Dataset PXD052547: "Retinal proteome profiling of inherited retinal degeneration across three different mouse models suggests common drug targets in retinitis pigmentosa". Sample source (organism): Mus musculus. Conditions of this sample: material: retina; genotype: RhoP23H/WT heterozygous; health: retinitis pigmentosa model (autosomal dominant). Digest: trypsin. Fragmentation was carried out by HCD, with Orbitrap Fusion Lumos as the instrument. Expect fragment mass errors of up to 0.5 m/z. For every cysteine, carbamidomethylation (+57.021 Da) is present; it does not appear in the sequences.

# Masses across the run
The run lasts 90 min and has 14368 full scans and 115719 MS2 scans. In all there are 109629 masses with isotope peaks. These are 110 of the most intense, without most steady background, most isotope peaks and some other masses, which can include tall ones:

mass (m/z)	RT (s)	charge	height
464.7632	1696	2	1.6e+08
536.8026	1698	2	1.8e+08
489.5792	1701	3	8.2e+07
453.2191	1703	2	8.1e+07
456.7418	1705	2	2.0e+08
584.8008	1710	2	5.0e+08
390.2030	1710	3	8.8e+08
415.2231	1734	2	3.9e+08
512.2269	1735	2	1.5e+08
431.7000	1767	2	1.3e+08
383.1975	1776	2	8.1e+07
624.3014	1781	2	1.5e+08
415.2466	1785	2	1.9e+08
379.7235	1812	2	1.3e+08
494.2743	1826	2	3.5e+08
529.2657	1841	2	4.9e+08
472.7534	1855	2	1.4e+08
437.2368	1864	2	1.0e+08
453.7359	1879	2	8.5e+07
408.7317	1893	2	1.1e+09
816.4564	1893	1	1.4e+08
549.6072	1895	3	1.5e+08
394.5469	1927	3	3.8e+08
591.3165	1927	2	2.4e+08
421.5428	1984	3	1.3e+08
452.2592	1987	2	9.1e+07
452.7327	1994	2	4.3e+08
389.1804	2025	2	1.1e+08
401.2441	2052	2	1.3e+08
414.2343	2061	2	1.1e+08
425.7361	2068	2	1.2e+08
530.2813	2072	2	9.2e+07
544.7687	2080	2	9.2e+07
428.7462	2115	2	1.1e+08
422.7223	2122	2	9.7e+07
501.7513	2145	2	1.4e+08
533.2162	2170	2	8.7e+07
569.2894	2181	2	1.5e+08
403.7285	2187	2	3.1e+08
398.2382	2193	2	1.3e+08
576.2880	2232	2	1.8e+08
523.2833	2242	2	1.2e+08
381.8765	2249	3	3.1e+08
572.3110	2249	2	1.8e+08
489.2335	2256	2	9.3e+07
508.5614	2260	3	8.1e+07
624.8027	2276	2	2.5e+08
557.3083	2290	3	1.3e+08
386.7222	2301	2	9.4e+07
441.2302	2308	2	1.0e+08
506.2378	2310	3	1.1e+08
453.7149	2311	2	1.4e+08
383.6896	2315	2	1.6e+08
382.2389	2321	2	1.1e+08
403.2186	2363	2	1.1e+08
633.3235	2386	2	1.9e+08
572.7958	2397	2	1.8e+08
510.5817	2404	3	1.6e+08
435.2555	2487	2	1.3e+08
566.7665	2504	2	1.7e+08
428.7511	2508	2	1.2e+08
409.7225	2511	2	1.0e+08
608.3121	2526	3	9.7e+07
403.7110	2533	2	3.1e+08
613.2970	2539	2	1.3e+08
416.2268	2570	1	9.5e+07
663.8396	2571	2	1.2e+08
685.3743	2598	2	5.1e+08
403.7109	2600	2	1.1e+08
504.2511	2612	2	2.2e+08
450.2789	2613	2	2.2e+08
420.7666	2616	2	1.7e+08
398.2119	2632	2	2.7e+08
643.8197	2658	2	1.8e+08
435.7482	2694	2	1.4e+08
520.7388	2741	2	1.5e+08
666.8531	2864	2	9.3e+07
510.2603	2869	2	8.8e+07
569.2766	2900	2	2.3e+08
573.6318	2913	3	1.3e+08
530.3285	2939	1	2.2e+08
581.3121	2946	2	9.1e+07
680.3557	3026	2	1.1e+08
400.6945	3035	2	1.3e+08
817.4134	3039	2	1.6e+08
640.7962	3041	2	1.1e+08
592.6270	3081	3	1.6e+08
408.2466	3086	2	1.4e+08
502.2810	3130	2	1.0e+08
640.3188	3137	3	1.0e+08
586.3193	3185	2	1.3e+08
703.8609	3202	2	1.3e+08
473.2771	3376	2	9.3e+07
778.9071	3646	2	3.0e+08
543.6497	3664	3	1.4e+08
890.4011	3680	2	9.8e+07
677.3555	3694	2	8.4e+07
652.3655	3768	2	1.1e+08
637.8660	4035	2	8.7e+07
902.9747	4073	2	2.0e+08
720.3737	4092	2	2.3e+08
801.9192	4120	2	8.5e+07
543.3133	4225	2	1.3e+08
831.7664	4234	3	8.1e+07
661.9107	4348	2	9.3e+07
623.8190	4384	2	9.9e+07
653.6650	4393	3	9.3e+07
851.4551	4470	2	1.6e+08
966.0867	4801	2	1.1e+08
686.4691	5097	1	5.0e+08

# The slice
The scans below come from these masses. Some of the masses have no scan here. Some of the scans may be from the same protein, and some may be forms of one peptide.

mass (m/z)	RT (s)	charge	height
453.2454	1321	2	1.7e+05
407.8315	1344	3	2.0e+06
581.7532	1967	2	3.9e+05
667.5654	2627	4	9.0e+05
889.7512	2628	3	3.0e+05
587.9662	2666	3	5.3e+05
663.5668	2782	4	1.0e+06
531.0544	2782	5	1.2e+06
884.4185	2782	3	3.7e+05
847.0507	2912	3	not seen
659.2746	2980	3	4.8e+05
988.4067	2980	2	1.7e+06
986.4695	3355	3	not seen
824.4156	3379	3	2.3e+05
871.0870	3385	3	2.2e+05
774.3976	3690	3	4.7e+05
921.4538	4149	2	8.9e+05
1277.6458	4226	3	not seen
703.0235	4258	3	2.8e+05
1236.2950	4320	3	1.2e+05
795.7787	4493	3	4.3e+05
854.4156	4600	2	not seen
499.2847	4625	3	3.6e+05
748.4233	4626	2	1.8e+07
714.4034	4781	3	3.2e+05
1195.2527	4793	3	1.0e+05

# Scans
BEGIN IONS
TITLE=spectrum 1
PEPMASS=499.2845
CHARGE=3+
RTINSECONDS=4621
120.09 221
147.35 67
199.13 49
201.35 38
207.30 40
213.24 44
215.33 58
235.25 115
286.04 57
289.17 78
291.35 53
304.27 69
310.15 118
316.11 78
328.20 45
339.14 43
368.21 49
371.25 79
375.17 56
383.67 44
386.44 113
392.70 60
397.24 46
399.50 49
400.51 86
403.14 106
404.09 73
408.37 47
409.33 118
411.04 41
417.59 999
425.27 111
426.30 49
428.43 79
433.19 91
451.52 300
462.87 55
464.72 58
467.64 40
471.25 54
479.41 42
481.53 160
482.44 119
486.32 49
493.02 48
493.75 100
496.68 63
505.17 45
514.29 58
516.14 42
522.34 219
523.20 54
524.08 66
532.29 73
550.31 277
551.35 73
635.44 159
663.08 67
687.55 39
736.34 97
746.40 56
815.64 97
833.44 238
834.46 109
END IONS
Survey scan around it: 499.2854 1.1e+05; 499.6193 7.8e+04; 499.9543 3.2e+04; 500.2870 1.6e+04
Peak identities: 310.15: y(2) +YK; 409.33: y(3) +V; 522.34: y(4) +L; 635.44: y(5) +L; 736.34: y(6) +T; 833.44: y(7) +P; 417.59: y(7)++; 235.25: b(2) +FS; 451.52: b(4) +TD; 550.31: b(5) +V; 433.19: b(4)-H2O; 532.29: b(5)-H2O; 120.09: imm F; 523.20: y(4) isotope; 551.35: b(5) isotope; 834.46: y(7) isotope
Proposed peptide: FSTDVLPTLLVYK
How sure: high, 99%
Protein: Phosducin (Pdc, Q9QW08)

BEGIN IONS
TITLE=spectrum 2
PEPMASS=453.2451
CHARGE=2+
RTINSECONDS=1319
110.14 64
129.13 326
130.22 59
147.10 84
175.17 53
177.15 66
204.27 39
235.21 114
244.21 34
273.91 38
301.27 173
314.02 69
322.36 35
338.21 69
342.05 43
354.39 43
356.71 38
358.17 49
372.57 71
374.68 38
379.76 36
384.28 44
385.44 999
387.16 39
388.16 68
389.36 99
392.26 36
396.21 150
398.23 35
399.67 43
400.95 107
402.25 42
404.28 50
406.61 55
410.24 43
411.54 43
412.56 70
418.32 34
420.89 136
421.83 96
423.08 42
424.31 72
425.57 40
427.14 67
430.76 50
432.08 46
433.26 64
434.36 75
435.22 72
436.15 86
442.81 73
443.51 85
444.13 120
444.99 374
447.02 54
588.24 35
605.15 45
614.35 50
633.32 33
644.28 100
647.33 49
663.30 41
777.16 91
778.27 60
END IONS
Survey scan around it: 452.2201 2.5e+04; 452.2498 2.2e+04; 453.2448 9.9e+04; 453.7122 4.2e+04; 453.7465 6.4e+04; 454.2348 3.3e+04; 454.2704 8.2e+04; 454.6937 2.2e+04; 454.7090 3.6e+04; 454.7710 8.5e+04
Peak identities: 147.10: y(1) +K; 204.27: y(2) +G; 301.27: y(3) +P; 614.35: y(6) +NQA; 777.16: y(7) +Y; 129.13: y(1)-H2O; 388.16: b(3)-H2O; 588.24: b(5)-NH3; 389.36: y(7)++ or b(3)-NH3; 444.13: precursor-H2O++; 778.27: y(7) isotope
Proposed peptide: KYNQAPGK
How sure: high, 99%
Protein: Guanylate-binding protein 2 (Gbp2, Q9Z0E6)

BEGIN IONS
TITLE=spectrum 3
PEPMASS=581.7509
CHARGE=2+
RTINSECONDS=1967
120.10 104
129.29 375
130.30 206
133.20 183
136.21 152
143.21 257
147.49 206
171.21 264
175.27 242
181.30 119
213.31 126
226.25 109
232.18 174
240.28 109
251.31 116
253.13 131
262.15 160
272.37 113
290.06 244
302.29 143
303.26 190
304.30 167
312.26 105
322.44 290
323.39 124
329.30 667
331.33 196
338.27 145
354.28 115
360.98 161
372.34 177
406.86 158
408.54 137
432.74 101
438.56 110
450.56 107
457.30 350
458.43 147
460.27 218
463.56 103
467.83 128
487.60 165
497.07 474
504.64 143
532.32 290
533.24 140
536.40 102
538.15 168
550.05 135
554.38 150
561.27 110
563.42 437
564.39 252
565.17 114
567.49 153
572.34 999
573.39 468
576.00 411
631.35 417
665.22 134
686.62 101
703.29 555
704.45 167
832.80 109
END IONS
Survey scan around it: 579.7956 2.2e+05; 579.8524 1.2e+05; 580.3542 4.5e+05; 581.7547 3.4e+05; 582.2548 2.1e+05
Peak identities: 175.27: y(1) +R; 232.18: y(2) +G; 329.30: y(3) +P; 457.30: y(4) +Q; 572.34: y(5) +D; 703.29: y(6) +M; 497.07: y(8)++ +CE; 532.32: y(9)++ +A; 171.21: b(2) +VA; 331.33: b(3) +C; 460.27: b(4) +E; 312.26: y(3)-NH3; 554.38: y(5)-H2O; 143.21: a(2); 303.26: a(3); 458.43: y(4) isotope; 704.45: y(6) isotope
Proposed peptide: VACEMDQPGR
How sure: high, 99%
Protein: Fascin-2 (Fscn2, Q32M02)

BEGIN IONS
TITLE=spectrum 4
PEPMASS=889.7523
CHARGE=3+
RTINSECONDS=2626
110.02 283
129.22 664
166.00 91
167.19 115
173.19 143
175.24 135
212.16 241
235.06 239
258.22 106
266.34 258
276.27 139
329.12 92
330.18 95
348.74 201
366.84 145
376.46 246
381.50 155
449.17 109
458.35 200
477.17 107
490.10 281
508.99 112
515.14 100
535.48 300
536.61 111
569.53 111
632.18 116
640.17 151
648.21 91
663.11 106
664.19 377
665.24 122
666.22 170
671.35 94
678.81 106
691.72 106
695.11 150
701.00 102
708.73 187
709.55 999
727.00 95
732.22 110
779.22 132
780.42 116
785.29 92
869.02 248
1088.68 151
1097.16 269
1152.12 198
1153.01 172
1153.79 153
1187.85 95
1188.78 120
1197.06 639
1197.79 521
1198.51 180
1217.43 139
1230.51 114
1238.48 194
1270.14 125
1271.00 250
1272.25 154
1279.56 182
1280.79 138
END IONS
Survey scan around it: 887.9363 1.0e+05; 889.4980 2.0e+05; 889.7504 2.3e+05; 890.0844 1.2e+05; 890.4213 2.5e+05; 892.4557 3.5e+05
Peak identities: 175.24: y(1) +R; 535.48: y(4) +SCL; 664.19: y(5) +E; 779.22: y(6) +D; 1279.56: y(10); 708.73: y(11)++ +H; 1270.14: y(20)++; 276.27: b(2) +KM[Oxidation]; 695.11: b(11)++; 258.22: b(2)-H2O; 110.02: imm H; 536.61: y(4) isotope; 665.24: y(5) isotope
Proposed peptide: KM[Oxidation]SIQEYELIHQDKEDESCLR
How sure: high, 99%
Protein: Phosducin (Pdc, Q9QW08)

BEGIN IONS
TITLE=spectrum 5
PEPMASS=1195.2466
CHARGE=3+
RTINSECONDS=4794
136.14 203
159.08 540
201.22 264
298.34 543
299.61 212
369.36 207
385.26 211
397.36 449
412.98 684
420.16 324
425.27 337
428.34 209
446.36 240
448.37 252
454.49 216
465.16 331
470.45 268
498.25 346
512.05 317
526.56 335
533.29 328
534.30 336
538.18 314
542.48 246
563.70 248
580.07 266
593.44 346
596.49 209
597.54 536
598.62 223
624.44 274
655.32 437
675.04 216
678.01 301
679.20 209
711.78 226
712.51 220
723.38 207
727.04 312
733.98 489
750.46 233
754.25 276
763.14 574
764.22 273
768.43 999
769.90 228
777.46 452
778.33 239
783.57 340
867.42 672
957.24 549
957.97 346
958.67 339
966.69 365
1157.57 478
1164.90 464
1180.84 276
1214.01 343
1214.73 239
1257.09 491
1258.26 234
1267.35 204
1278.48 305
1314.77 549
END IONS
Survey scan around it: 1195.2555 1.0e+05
Peak identities: 425.27: y(3) +YDK; 538.18: y(4) +I; 763.14: y(6) +PQ; 1157.57: y(10); 777.46: y(14)++; 201.22: b(2) +IS; 958.67: b(16)++; 1164.90: b(20)++; 1214.01: b(21)++ +V; 1278.48: b(22)++ +E; 136.14: imm Y; 159.08: imm W; 764.22: y(6) isotope
Proposed peptide: ISVDDALQHPYIN[Deamidated]VWYDPAEVEAPPPQIYDK
How sure: very low, 35%
Could also be: ISVDDALQHPYINVWYDPAEVEAPPPQIYDK with an M+1 precursor [very low, 20%]; ISVDDALQ[Deamidated]HPYINVWYDPAEVEAPPPQIYDK [very low, 20%]
Protein: Mitogen-activated protein kinase 10 (Mapk10, Q61831), if the peptide is right

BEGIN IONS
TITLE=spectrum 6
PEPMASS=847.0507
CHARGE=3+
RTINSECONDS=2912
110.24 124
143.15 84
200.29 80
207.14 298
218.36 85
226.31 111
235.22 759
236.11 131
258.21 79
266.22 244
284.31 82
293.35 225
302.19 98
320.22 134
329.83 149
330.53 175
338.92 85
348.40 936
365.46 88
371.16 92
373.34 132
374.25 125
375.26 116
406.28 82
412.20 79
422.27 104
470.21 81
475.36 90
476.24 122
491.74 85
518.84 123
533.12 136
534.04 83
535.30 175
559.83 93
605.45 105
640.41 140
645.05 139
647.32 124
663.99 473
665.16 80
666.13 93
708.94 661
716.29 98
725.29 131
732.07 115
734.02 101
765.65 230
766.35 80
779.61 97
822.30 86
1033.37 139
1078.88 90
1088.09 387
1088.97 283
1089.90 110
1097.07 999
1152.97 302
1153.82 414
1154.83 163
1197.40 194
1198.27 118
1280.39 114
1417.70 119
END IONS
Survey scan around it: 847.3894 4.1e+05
Relative to scan 4, this peptide measures about 128.10 Da lighter. Shared peaks include scan 4's y(4), y(6) and y(11)++.
Peak identities: 535.30: y(4); 779.61: y(6) +DE; 518.84: y(8)++ +KE; 640.41: y(10)++ +QD; 708.94: y(11)++ +H; 765.65: y(12)++ +I; 822.30: y(13)++ +L; 1152.97: y(18)++; 235.22: b(2) +M[Oxidation]S; 348.40: b(3) +I; 476.24: b(4) +Q; 605.45: b(5) +E; 647.32: y(5)-NH3; 207.14: a(2); 320.22: a(3); 110.24: imm H
Proposed peptide: M[Oxidation]SIQEYELIHQDKEDESCLR
How sure: high, 99%
Protein: Phosducin (Pdc, Q9QW08)

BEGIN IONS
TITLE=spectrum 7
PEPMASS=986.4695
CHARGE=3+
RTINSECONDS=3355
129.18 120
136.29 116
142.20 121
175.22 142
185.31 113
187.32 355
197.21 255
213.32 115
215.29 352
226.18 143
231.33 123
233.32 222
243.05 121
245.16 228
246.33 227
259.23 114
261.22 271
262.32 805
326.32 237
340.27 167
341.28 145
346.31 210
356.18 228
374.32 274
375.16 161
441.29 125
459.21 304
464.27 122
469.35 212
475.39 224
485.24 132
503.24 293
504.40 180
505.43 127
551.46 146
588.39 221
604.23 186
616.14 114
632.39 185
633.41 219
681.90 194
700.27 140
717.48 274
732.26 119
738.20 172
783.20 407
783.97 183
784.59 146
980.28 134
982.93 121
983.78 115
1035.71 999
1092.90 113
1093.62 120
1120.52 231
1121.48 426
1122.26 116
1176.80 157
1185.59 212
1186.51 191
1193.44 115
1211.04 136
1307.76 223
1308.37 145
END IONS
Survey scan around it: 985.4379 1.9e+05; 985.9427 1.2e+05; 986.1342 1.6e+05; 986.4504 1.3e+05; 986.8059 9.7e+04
Peak identities: 175.22: y(1) +R; 262.32: y(2) +S; 464.27: y(4) +SD; 551.46: y(5) +S; 1035.71: y(18)++; 1092.90: y(19)++ +N; 1121.48: y(20)++ +G; 1185.59: y(21)++ +E; 1307.76: y(23)++ +DE; 215.29: b(2) +LT; 459.21: b(4) +ED; 588.39: b(5) +E; 717.48: b(6) +E; 1176.80: y(21)-H2O++; 197.21: b(2)-H2O; 326.32: b(3)-H2O; 441.29: b(4)-H2O; 187.32: a(2)
Proposed peptide: LTEDEEGNPQLQQHQ[Deamidated]LITVTMSSDSR
How sure: very low, 30%
Could also be: LTEDEEGNPQLQQ[Deamidated]HQLITVTMSSDSR [very low, 20%]; LTEDEEGNPQLQ[Deamidated]QHQLITVTMSSDSR [very low, 20%]; LTEDEEGNPQ[Deamidated]LQQHQLITVTMSSDSR [very low, 15%]
Too few site-determining ions to place the modification firmly.
Protein: Pyruvate dehydrogenase protein X component, mitochondrial (Pdhx, Q8BKZ9), if the peptide is right

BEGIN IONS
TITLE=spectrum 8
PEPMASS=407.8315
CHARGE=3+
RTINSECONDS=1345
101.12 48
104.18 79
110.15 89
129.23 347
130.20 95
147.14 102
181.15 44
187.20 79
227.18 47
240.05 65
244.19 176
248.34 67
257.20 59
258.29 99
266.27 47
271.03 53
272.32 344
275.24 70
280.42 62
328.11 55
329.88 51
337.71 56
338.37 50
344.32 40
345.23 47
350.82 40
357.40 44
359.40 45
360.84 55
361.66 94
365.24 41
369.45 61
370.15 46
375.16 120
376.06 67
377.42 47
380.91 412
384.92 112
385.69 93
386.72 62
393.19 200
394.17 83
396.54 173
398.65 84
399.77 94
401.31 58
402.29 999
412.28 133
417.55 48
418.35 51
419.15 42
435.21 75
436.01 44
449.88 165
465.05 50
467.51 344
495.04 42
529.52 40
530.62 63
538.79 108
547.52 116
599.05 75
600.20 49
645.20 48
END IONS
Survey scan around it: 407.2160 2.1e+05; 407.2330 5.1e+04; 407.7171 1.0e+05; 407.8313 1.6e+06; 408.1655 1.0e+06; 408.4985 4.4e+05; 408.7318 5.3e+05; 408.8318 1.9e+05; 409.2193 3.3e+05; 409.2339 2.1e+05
Peak identities: 147.14: y(1) +K; 275.24: y(2) +Q; 412.28: y(3) +H; 467.51: y(7)++; 547.52: y(8)++ +C; 129.23: y(1)-H2O; 396.54: b(6)-H2O++; 104.18: imm M; 110.15: imm H
Proposed peptide: QCMQDM[Oxidation]HQK
How sure: medium, 75%
Could also be: QCM[Oxidation]QDMHQK [very low, 25%]
Too few site-determining ions to place the modification firmly.
Protein: Phosducin (Pdc, Q9QW08)

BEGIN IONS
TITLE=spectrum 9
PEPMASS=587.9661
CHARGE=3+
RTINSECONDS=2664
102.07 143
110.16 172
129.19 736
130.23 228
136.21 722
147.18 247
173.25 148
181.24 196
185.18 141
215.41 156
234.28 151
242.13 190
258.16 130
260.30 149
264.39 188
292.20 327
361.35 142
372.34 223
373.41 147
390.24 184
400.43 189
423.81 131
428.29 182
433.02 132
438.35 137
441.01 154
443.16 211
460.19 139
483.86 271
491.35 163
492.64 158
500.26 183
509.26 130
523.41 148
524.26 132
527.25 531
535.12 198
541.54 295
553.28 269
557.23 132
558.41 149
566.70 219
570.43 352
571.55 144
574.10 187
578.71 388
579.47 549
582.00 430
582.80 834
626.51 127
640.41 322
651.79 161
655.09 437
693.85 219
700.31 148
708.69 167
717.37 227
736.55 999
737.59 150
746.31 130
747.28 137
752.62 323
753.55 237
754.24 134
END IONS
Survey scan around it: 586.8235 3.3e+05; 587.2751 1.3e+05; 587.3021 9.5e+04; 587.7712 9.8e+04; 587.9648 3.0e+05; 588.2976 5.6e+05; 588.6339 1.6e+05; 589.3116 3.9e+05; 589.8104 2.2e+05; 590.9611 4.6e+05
Peak identities: 147.18: y(1) +K; 390.24: y(3) +QD; 527.25: y(4) +H; 640.41: y(5) +I; 523.41: y(8)++ +YEL; 651.79: y(10)++ +QE; 708.69: y(11)++ +I; 717.37: b(6); 441.01: b(7)++ +Y; 129.19: y(1)-H2O; 509.26: y(4)-H2O; 582.00: precursor-H2O+++; 110.16: imm H; 136.21: imm Y
Proposed peptide: KMSIQEYELIHQDK
How sure: high, 99%
Protein: Phosducin (Pdc, Q9QW08)

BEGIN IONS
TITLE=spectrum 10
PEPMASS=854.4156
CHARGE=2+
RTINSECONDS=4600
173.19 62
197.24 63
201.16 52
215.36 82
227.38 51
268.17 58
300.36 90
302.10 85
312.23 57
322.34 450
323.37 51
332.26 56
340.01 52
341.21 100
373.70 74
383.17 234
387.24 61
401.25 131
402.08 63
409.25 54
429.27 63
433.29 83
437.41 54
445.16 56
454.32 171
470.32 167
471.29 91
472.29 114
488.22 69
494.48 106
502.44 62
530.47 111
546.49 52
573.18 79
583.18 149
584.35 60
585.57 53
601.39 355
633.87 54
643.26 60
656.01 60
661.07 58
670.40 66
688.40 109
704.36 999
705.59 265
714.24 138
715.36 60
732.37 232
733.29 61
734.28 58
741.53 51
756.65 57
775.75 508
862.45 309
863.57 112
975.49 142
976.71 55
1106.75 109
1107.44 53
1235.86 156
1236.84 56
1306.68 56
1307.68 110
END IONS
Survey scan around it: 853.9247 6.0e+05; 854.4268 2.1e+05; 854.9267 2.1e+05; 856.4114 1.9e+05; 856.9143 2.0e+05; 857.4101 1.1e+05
Peak identities: 322.34: y(2) +FR; 437.41: y(3) +D; 494.48: y(4) +G; 704.36: y(6) +PL; 775.75: y(7) +A; 862.45: y(8) +S; 975.49: y(9) +I; 1106.75: y(10) +M; 1235.86: y(11) +E; 1306.68: y(12) +A; 300.36: b(3) +ADL; 401.25: b(4) +T; 472.29: b(5) +A; 601.39: b(6) +E; 732.37: b(7) +M; 383.17: b(4)-H2O; 454.32: b(5)-H2O; 583.18: b(6)-H2O; 714.24: b(7)-H2O; 584.35: b(6)-H2O isotope; 715.36: b(7)-H2O isotope; 733.29: b(7) isotope; 863.57: y(8) isotope; 1236.84: y(11) isotope
Proposed peptide: ADLTAEMISAPLGDFR with an M+1 precursor
How sure: fairly high, 90%
Protein: Cdc42 effector protein 4 (Cdc42ep4, Q9JM96)

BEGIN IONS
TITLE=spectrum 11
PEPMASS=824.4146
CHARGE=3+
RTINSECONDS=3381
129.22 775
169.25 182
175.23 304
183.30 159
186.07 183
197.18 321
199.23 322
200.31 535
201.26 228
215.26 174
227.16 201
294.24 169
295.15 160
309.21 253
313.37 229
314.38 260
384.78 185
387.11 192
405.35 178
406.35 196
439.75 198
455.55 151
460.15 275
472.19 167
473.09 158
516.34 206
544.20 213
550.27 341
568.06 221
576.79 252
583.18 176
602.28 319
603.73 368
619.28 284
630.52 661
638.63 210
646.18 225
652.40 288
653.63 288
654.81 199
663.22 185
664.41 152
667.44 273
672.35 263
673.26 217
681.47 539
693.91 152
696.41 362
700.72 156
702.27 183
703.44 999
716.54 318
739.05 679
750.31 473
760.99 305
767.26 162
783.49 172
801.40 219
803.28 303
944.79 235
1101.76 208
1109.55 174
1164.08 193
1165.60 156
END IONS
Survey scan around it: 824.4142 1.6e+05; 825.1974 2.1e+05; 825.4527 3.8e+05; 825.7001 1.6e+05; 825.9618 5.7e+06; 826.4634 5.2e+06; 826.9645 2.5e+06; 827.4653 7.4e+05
Peak identities: 294.24: y(2) +M[Oxidation]K; 550.27: y(4) +QQ; 663.22: y(5) +L; 750.31: y(6) +S; 681.47: y(12)++; 200.31: b(2) +AK; 672.35: b(6); 801.40: b(7) +E; 1109.55: b(10) +PPN; 603.73: b(11)++ +P; 760.99: b(14)++ +TNV; 129.22: y(1)-H2O; 783.49: b(7)-H2O
Proposed peptide: AKPVFEEPPNPTNVEASLQQM[Oxidation]K with an M+1 precursor
How sure: fairly high, 85%
Protein: Tropomodulin-2 (Tmod2, Q9JKK7)

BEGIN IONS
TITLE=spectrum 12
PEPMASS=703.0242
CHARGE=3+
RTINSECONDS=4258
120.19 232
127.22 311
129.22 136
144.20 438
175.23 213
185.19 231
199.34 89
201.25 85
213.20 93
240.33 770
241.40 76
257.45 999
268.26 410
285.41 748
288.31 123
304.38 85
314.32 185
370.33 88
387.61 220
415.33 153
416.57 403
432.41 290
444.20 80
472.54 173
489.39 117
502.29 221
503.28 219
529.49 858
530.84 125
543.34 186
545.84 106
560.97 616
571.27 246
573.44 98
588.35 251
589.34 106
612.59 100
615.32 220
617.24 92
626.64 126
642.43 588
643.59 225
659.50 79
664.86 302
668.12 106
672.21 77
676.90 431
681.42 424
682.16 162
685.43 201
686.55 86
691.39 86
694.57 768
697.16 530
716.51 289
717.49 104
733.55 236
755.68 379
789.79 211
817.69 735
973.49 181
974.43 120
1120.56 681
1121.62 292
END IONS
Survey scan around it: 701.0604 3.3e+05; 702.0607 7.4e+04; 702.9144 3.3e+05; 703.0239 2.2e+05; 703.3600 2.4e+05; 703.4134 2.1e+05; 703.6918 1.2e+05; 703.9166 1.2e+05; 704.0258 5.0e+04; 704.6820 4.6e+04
Peak identities: 175.23: y(1) +R; 288.31: y(2) +I; 416.57: y(3) +Q; 529.49: y(4) +L; 642.43: y(5) +L; 755.68: y(6) +L; 213.20: b(2) +DP; 314.32: b(3) +T; 617.24: b(6) +SES; 612.59: b(11)++; 676.90: b(12)++ +E; 733.55: b(13)++ +L; 668.12: b(12)-H2O++; 185.19: a(2); 664.86: y(11)++ or y(17)+++; 789.79: y(13)++ or b(14)++; 697.16: precursor-H2O+++; 643.59: y(5) isotope
Proposed peptide: DPTSESYKEDAELLLQIR
How sure: high, 99%
Protein: SUMO-activating enzyme subunit 1 (Sae1, Q9R1T2)

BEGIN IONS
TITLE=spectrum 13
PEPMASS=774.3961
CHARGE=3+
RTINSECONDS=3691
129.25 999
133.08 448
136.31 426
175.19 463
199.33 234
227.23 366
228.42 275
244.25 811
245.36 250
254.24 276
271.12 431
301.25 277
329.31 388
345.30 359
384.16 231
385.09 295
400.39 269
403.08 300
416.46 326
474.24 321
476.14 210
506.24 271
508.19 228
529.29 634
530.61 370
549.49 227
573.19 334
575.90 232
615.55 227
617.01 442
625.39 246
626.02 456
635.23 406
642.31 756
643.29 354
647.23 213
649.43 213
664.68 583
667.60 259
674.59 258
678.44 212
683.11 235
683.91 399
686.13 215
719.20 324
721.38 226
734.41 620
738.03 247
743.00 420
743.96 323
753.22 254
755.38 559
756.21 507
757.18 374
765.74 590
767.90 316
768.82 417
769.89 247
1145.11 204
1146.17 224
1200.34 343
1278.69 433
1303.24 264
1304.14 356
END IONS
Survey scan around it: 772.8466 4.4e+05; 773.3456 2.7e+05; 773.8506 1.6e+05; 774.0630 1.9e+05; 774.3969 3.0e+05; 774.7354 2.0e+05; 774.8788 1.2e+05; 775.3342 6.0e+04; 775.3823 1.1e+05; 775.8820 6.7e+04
Peak identities: 175.19: y(1) +R; 529.29: y(4) +LQI; 642.31: y(5) +L; 755.38: y(6) +L; 626.02: b(11)++; 683.11: b(12)++ +D; 719.20: b(13)++ +A; 678.44: b(18)+++; 664.68: y(11)++ or y(17)+++; 674.59: b(12)-H2O++ or b(12)-NH3++; 643.29: y(5) isotope
Proposed peptide: GRDPTSESYKEDAELLLQIR with an M+1 precursor
How sure: medium, 80%
Protein: SUMO-activating enzyme subunit 1 (Sae1, Q9R1T2), if the peptide is right

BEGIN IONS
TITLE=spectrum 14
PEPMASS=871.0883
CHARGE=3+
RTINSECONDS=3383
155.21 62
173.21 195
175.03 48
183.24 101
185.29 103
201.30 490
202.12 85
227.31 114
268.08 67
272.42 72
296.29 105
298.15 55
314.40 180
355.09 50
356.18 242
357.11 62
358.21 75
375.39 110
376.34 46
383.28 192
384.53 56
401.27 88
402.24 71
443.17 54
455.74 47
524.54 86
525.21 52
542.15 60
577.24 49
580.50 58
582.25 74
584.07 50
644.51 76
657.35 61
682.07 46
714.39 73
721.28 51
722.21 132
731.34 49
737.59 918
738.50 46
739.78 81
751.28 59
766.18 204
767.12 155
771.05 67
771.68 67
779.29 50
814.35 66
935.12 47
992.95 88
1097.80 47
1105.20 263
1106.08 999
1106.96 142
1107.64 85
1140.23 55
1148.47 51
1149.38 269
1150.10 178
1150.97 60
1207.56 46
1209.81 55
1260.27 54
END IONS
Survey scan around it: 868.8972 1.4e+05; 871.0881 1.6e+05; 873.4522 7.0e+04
Peak identities: 375.39: y(3) +SLR; 524.54: y(9)++; 771.05: y(13)++; 992.95: y(17)++; 737.59: y(19)+++ +PE; 1149.38: y(20)++ +S; 201.30: b(2) +EA; 314.40: b(3) +L; 401.27: b(4) +S; 183.24: b(2)-H2O; 296.29: b(3)-H2O; 383.28: b(4)-H2O; 173.21: a(2)
Proposed peptide: EALSPEEVQSVQEHLGYHSDSLR with an M+1 precursor
How sure: medium, 80%
Could also be: EALSPEEVQ[Deamidated]SVQEHLGYHSDSLR [very low, 10%]
The extra dalton could be deamidation or an isotope peak.
Protein: Anamorsin (Ciapin1, Q8WTY4)

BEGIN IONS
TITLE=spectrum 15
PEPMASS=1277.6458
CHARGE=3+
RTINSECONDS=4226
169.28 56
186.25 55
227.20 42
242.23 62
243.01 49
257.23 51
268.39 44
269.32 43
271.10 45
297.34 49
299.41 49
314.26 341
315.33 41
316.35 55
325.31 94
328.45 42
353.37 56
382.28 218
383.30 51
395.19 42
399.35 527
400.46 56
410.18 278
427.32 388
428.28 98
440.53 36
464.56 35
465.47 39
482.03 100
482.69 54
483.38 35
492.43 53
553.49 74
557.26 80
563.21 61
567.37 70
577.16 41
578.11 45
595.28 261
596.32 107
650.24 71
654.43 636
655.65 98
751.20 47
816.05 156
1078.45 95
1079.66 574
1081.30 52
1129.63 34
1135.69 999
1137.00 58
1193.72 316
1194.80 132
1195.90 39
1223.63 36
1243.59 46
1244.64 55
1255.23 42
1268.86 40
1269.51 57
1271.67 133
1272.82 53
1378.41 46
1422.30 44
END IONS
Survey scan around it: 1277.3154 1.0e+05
Peak identities: no ion series assigned
Proposed peptide: unknown

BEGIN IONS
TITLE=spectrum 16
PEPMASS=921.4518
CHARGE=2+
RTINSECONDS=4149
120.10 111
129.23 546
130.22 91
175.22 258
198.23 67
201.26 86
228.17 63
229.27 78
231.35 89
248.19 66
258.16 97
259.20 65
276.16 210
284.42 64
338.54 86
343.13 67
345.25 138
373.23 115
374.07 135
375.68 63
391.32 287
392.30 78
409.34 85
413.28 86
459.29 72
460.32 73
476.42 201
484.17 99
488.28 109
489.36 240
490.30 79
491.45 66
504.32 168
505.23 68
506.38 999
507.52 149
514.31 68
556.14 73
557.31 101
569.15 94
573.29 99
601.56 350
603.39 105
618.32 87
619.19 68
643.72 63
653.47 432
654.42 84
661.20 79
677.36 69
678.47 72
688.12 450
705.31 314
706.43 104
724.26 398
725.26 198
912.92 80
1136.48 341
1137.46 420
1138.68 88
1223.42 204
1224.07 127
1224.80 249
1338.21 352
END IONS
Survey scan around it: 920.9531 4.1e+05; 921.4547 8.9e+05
Peak identities: 175.22: y(1) +R; 409.34: y(3) +AY; 506.38: y(4) +P; 653.47: y(5) +F; 724.26: y(6) +A; 1136.48: y(9) +PWE; 569.15: y(9)++; 1223.42: y(10) +S; 276.16: b(2) +KF; 391.32: b(3) +D; 504.32: b(4) +L; 618.32: b(5) +N; 705.31: b(6) +S; 488.28: y(4)-H2O; 489.36: y(4)-NH3; 603.39: y(10)-H2O++; 258.16: b(2)-H2O; 373.23: b(3)-H2O; 374.07: b(3)-NH3; 248.19: a(2); 476.42: a(4); 677.36: a(6); 120.10: imm F; 490.30: y(4)-NH3 isotope; 505.23: b(4) isotope; 507.52: y(4) isotope; 654.42: y(5) isotope; 725.26: y(6) isotope
Proposed peptide: KFDLNSPWEAFPAYR with an M+1 precursor
How sure: medium, 70%
Could also be: KFDLN[Deamidated]SPWEAFPAYR [very low, 5%]
The extra dalton could be deamidation or an isotope peak.
Protein: NADH dehydrogenase [ubiquinone] iron-sulfur protein 3, mitochondrial (Ndufs3, Q9DCT2), if the peptide is right

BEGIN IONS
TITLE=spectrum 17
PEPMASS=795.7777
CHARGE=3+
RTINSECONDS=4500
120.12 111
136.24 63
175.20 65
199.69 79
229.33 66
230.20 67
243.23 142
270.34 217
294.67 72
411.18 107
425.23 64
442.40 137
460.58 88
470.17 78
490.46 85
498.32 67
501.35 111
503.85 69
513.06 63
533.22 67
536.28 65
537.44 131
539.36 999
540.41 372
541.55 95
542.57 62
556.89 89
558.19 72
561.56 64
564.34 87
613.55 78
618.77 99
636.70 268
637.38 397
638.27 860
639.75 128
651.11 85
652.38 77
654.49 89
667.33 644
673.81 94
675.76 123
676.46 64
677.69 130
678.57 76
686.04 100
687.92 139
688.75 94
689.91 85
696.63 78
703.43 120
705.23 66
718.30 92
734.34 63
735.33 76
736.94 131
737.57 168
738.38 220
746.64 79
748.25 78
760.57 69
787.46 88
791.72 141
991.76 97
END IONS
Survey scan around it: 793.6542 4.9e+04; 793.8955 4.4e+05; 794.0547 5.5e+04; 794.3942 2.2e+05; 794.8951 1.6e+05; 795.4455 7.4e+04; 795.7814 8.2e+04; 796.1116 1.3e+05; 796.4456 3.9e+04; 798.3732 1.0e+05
Peak identities: 175.20: y(1) +R; 442.40: y(4) +PLG; 539.36: y(5) +P; 270.34: y(5)++; 638.27: y(6) +V; 737.57: y(7) +V; 490.46: y(9)++ +LE; 637.38: y(12)++ +PPV; 556.89: b(11)++; 703.43: b(14)++ +PPV; 540.41: y(5) isotope
Proposed peptide: DKEGPSSIVQAPPVLEVVPPLGR with an M+1 precursor
How sure: medium, 65%
Protein: Cdc42 effector protein 4 (Cdc42ep4, Q9JM96), if the peptide is right

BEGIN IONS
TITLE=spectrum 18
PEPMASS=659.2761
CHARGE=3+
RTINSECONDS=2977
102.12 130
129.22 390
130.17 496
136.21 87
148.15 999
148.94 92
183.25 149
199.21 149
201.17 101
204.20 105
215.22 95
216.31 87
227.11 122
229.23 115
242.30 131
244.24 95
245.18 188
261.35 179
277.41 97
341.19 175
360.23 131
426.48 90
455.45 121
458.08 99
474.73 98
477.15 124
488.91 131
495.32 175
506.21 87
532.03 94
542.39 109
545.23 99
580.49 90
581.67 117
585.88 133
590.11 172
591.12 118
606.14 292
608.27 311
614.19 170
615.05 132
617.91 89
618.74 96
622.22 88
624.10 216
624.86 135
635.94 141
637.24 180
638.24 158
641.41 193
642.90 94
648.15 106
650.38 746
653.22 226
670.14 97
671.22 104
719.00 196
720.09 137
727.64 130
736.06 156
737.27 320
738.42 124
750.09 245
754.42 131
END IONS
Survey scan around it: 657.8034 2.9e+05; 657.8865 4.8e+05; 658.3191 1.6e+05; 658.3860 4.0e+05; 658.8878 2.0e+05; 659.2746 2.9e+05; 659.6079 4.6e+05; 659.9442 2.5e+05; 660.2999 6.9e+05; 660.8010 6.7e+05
Peak identities: 148.15: y(1) +E; 261.35: y(2) +I; 495.32: b(4); 608.27: b(5) +L; 737.27: b(6) +E; 130.17: y(1)-H2O; 102.12: a(1); 215.22: a(2); 738.42: b(6) isotope
Proposed peptide: EIHDLEQTNM[Oxidation]EDEDIE
How sure: fairly high, 90%
Protein: Phosducin (Pdc, Q9QW08)

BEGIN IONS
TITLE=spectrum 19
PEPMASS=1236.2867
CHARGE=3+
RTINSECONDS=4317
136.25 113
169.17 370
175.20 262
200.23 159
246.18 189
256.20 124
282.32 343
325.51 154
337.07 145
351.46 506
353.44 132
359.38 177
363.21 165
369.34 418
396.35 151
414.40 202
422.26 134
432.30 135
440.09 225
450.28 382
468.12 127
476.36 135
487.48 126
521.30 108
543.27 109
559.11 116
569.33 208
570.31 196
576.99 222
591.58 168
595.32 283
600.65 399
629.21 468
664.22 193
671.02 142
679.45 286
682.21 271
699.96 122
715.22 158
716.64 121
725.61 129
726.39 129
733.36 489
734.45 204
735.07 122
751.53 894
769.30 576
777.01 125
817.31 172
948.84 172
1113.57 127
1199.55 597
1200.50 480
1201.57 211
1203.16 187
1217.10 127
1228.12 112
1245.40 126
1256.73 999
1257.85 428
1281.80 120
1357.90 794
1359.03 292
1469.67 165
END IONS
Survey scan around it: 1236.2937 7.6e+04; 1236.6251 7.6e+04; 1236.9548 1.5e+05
Peak identities: 175.20: y(1) +R; 246.18: y(2) +A; 359.38: y(3) +I; 487.48: y(4) +Q; 817.31: y(7) +NSE; 1199.55: y(11); 600.65: y(11)++; 1256.73: y(12) +G; 629.21: y(12)++; 1357.90: y(13) +T; 679.45: y(13)++; 948.84: y(19)++; 1245.40: y(24)++; 1469.67: y(29)++; 432.30: b(5); 595.32: b(6) +Y; 682.21: b(7) +S; 769.30: b(8) +S; 735.07: b(15)++; 256.20: b(3)-H2O; 1113.57: b(12)-H2O; 1217.10: b(25)-H2O++; 136.25: imm Y; 1200.50: y(11) isotope; 1257.85: y(12) isotope; 1359.03: y(13) isotope
Proposed peptide: TTAGTYSSPPPASYSTLQ[Deamidated]APALSVTGPITANSEQIAR
How sure: low, 50%
Could also be: TTAGTYSSPPPASYSTLQAPALSVTGPITANSEQIAR with an M+1 precursor [very low, 15%]
Protein: TOM1-like protein 2 (Tom1l2, Q5SRX1), if the peptide is right

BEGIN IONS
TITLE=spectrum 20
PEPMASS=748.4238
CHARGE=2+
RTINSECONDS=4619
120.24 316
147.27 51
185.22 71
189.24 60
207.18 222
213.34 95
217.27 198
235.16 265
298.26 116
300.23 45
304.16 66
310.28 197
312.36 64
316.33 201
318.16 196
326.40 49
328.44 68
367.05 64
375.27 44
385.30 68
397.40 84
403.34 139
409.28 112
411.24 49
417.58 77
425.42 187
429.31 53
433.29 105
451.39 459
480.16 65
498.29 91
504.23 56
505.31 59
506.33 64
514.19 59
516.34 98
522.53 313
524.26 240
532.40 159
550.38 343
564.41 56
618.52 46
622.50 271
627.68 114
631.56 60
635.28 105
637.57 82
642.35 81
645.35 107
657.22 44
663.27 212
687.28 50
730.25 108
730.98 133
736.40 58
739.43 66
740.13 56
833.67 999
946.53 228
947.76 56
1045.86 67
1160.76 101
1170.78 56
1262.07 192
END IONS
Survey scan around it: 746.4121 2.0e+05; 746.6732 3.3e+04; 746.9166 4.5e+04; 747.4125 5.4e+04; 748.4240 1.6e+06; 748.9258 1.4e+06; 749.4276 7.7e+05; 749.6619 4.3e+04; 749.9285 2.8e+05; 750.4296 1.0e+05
The same neutral mass as scan 1, in a different charge state and at about the same time. Shared peaks include that scan's b(5), y(2), y(3), y(4), y(5), y(6), y(7) and y(7)++.
Peak identities: 147.27: y(1) +K; 310.28: y(2) +Y; 409.28: y(3) +V; 522.53: y(4) +L; 635.28: y(5) +L; 736.40: y(6) +T; 833.67: y(7) +P; 417.58: y(7)++; 1045.86: y(9) +VL; 1160.76: y(10) +D; 1262.07: y(11) +T; 631.56: y(11)++; 235.16: b(2) +FS; 451.39: b(4) +TD; 550.38: b(5) +V; 663.27: b(6) +L; 505.31: y(4)-NH3; 618.52: y(5)-NH3; 622.50: y(11)-H2O++; 217.27: b(2)-H2O; 318.16: b(3)-H2O; 433.29: b(4)-H2O; 532.40: b(5)-H2O; 645.35: b(6)-H2O; 207.18: a(2); 946.53: y(8) or a(9); 739.43: precursor-H2O++
Proposed peptide: FSTDVLPTLLVYK
How sure: high, 99%
Protein: Phosducin (Pdc, Q9QW08)

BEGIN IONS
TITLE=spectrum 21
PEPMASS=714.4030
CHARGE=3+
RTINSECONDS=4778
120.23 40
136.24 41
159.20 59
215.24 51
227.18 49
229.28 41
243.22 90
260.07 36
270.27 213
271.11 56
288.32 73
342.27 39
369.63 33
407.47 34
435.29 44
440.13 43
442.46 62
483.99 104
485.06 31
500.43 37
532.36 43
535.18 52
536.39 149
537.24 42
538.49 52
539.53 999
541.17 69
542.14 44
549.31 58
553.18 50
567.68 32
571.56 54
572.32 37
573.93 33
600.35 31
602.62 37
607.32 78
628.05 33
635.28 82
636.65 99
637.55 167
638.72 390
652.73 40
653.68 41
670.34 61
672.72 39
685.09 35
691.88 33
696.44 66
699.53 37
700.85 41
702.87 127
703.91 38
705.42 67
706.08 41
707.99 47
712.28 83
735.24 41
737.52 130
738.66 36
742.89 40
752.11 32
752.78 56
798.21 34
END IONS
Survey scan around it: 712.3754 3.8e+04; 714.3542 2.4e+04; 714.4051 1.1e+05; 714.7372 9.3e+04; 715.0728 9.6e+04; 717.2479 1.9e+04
Peak identities: 442.46: y(4); 539.53: y(5) +P; 270.27: y(5)++; 737.52: y(7) +VV; 571.56: b(6); 483.99: b(10)++; 702.87: b(14)++; 159.20: a(2); 638.72: b(13)++ or y(6); 738.66: y(7) isotope
Proposed peptide: EGPSSIVQAPPVLEVVPPLGR
How sure: fairly high, 90%
Protein: Cdc42 effector protein 4 (Cdc42ep4, Q9JM96)

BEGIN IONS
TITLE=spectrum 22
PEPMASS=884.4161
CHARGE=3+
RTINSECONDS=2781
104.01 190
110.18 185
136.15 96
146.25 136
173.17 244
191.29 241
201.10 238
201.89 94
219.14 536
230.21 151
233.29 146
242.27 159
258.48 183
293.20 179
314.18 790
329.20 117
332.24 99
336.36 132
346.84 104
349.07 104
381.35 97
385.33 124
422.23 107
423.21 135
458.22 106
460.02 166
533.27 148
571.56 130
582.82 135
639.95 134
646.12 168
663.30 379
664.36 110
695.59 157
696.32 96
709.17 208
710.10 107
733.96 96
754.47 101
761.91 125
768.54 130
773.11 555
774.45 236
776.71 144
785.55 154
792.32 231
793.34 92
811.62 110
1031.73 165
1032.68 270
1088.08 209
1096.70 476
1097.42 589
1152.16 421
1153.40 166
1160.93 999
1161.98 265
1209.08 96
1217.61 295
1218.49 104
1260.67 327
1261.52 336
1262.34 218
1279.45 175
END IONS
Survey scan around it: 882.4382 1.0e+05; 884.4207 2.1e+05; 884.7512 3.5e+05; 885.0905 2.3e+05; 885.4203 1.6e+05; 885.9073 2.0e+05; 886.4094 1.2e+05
Peak identities: 663.30: y(5); 792.32: y(6) +E; 1279.45: y(10); 773.11: y(12)++ +HQ; 1096.70: y(17)++; 1160.93: y(18)++ +Q; 1260.67: y(20)++ +SI; 219.14: b(2) +MS; 460.02: b(4) +IQ; 201.10: b(2)-H2O; 314.18: b(3)-H2O; 332.24: b(3) or y(5)++; 104.01: imm M; 136.15: imm Y; 664.36: y(5) isotope; 793.34: y(6) isotope
Proposed peptide: MSIQEYELIHQDKEDESCLRK
How sure: high, 99%
Protein: Phosducin (Pdc, Q9QW08)

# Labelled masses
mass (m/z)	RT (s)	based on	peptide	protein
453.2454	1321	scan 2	KYNQAPGK	Gbp2
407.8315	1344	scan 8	QCMQDM[Oxidation]HQK (site uncertain)	Pdc
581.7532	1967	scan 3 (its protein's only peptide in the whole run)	VACEMDQPGR	Fscn2 (rests on one peptide)
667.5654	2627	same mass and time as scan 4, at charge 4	KM[Oxidation]SIQEYELIHQDKEDESCLR	Pdc
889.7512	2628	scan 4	KM[Oxidation]SIQEYELIHQDKEDESCLR	Pdc
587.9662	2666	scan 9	KMSIQEYELIHQDK	Pdc
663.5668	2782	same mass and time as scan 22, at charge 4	MSIQEYELIHQDKEDESCLRK	Pdc
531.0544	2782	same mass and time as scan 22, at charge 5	MSIQEYELIHQDKEDESCLRK	Pdc
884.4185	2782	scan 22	MSIQEYELIHQDKEDESCLRK	Pdc
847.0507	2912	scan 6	M[Oxidation]SIQEYELIHQDKEDESCLR	Pdc
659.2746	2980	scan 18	EIHDLEQTNM[Oxidation]EDEDIE	Pdc
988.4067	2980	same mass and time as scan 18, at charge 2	EIHDLEQTNM[Oxidation]EDEDIE	Pdc
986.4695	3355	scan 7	LTEDEEGNPQLQQHQ[Deamidated]LITVTMSSDSR (only a guess)	Pdhx, if the peptide is right
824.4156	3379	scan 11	AKPVFEEPPNPTNVEASLQQM[Oxidation]K with an M+1 precursor	Tmod2
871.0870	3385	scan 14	EALSPEEVQSVQEHLGYHSDSLR with an M+1 precursor (uncertain)	Ciapin1
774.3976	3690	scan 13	GRDPTSESYKEDAELLLQIR with an M+1 precursor (uncertain)	Sae1, if the peptide is right
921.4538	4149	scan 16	KFDLNSPWEAFPAYR with an M+1 precursor (uncertain)	Ndufs3, if the peptide is right
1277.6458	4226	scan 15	unknown	-
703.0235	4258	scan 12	DPTSESYKEDAELLLQIR	Sae1
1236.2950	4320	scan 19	TTAGTYSSPPPASYSTLQ[Deamidated]APALSVTGPITANSEQIAR (uncertain)	Tom1l2, if the peptide is right
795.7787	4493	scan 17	DKEGPSSIVQAPPVLEVVPPLGR with an M+1 precursor (uncertain)	Cdc42ep4, if the peptide is right
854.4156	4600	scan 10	ADLTAEMISAPLGDFR with an M+1 precursor	Cdc42ep4
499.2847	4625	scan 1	FSTDVLPTLLVYK	Pdc
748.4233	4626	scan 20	FSTDVLPTLLVYK	Pdc
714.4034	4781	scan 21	EGPSSIVQAPPVLEVVPPLGR	Cdc42ep4
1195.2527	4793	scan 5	ISVDDALQHPYIN[Deamidated]VWYDPAEVEAPPPQIYDK (only a guess)	Mapk10, if the peptide is right

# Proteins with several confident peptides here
- Scans 1, 4, 6, 8, 9, 18, 20 and 22: 7 peptides of Phosducin (Pdc, Q9QW08). These scans cover residues 69-90, 94-102, 179-191 and 229-244 of its 244 residues.
- Scans 10 and 21: 2 peptides of Cdc42 effector protein 4 (Cdc42ep4, Q9JM96). These scans cover residues 20-35 and 236-256 of its 349 residues. Scan 17 may belong here too.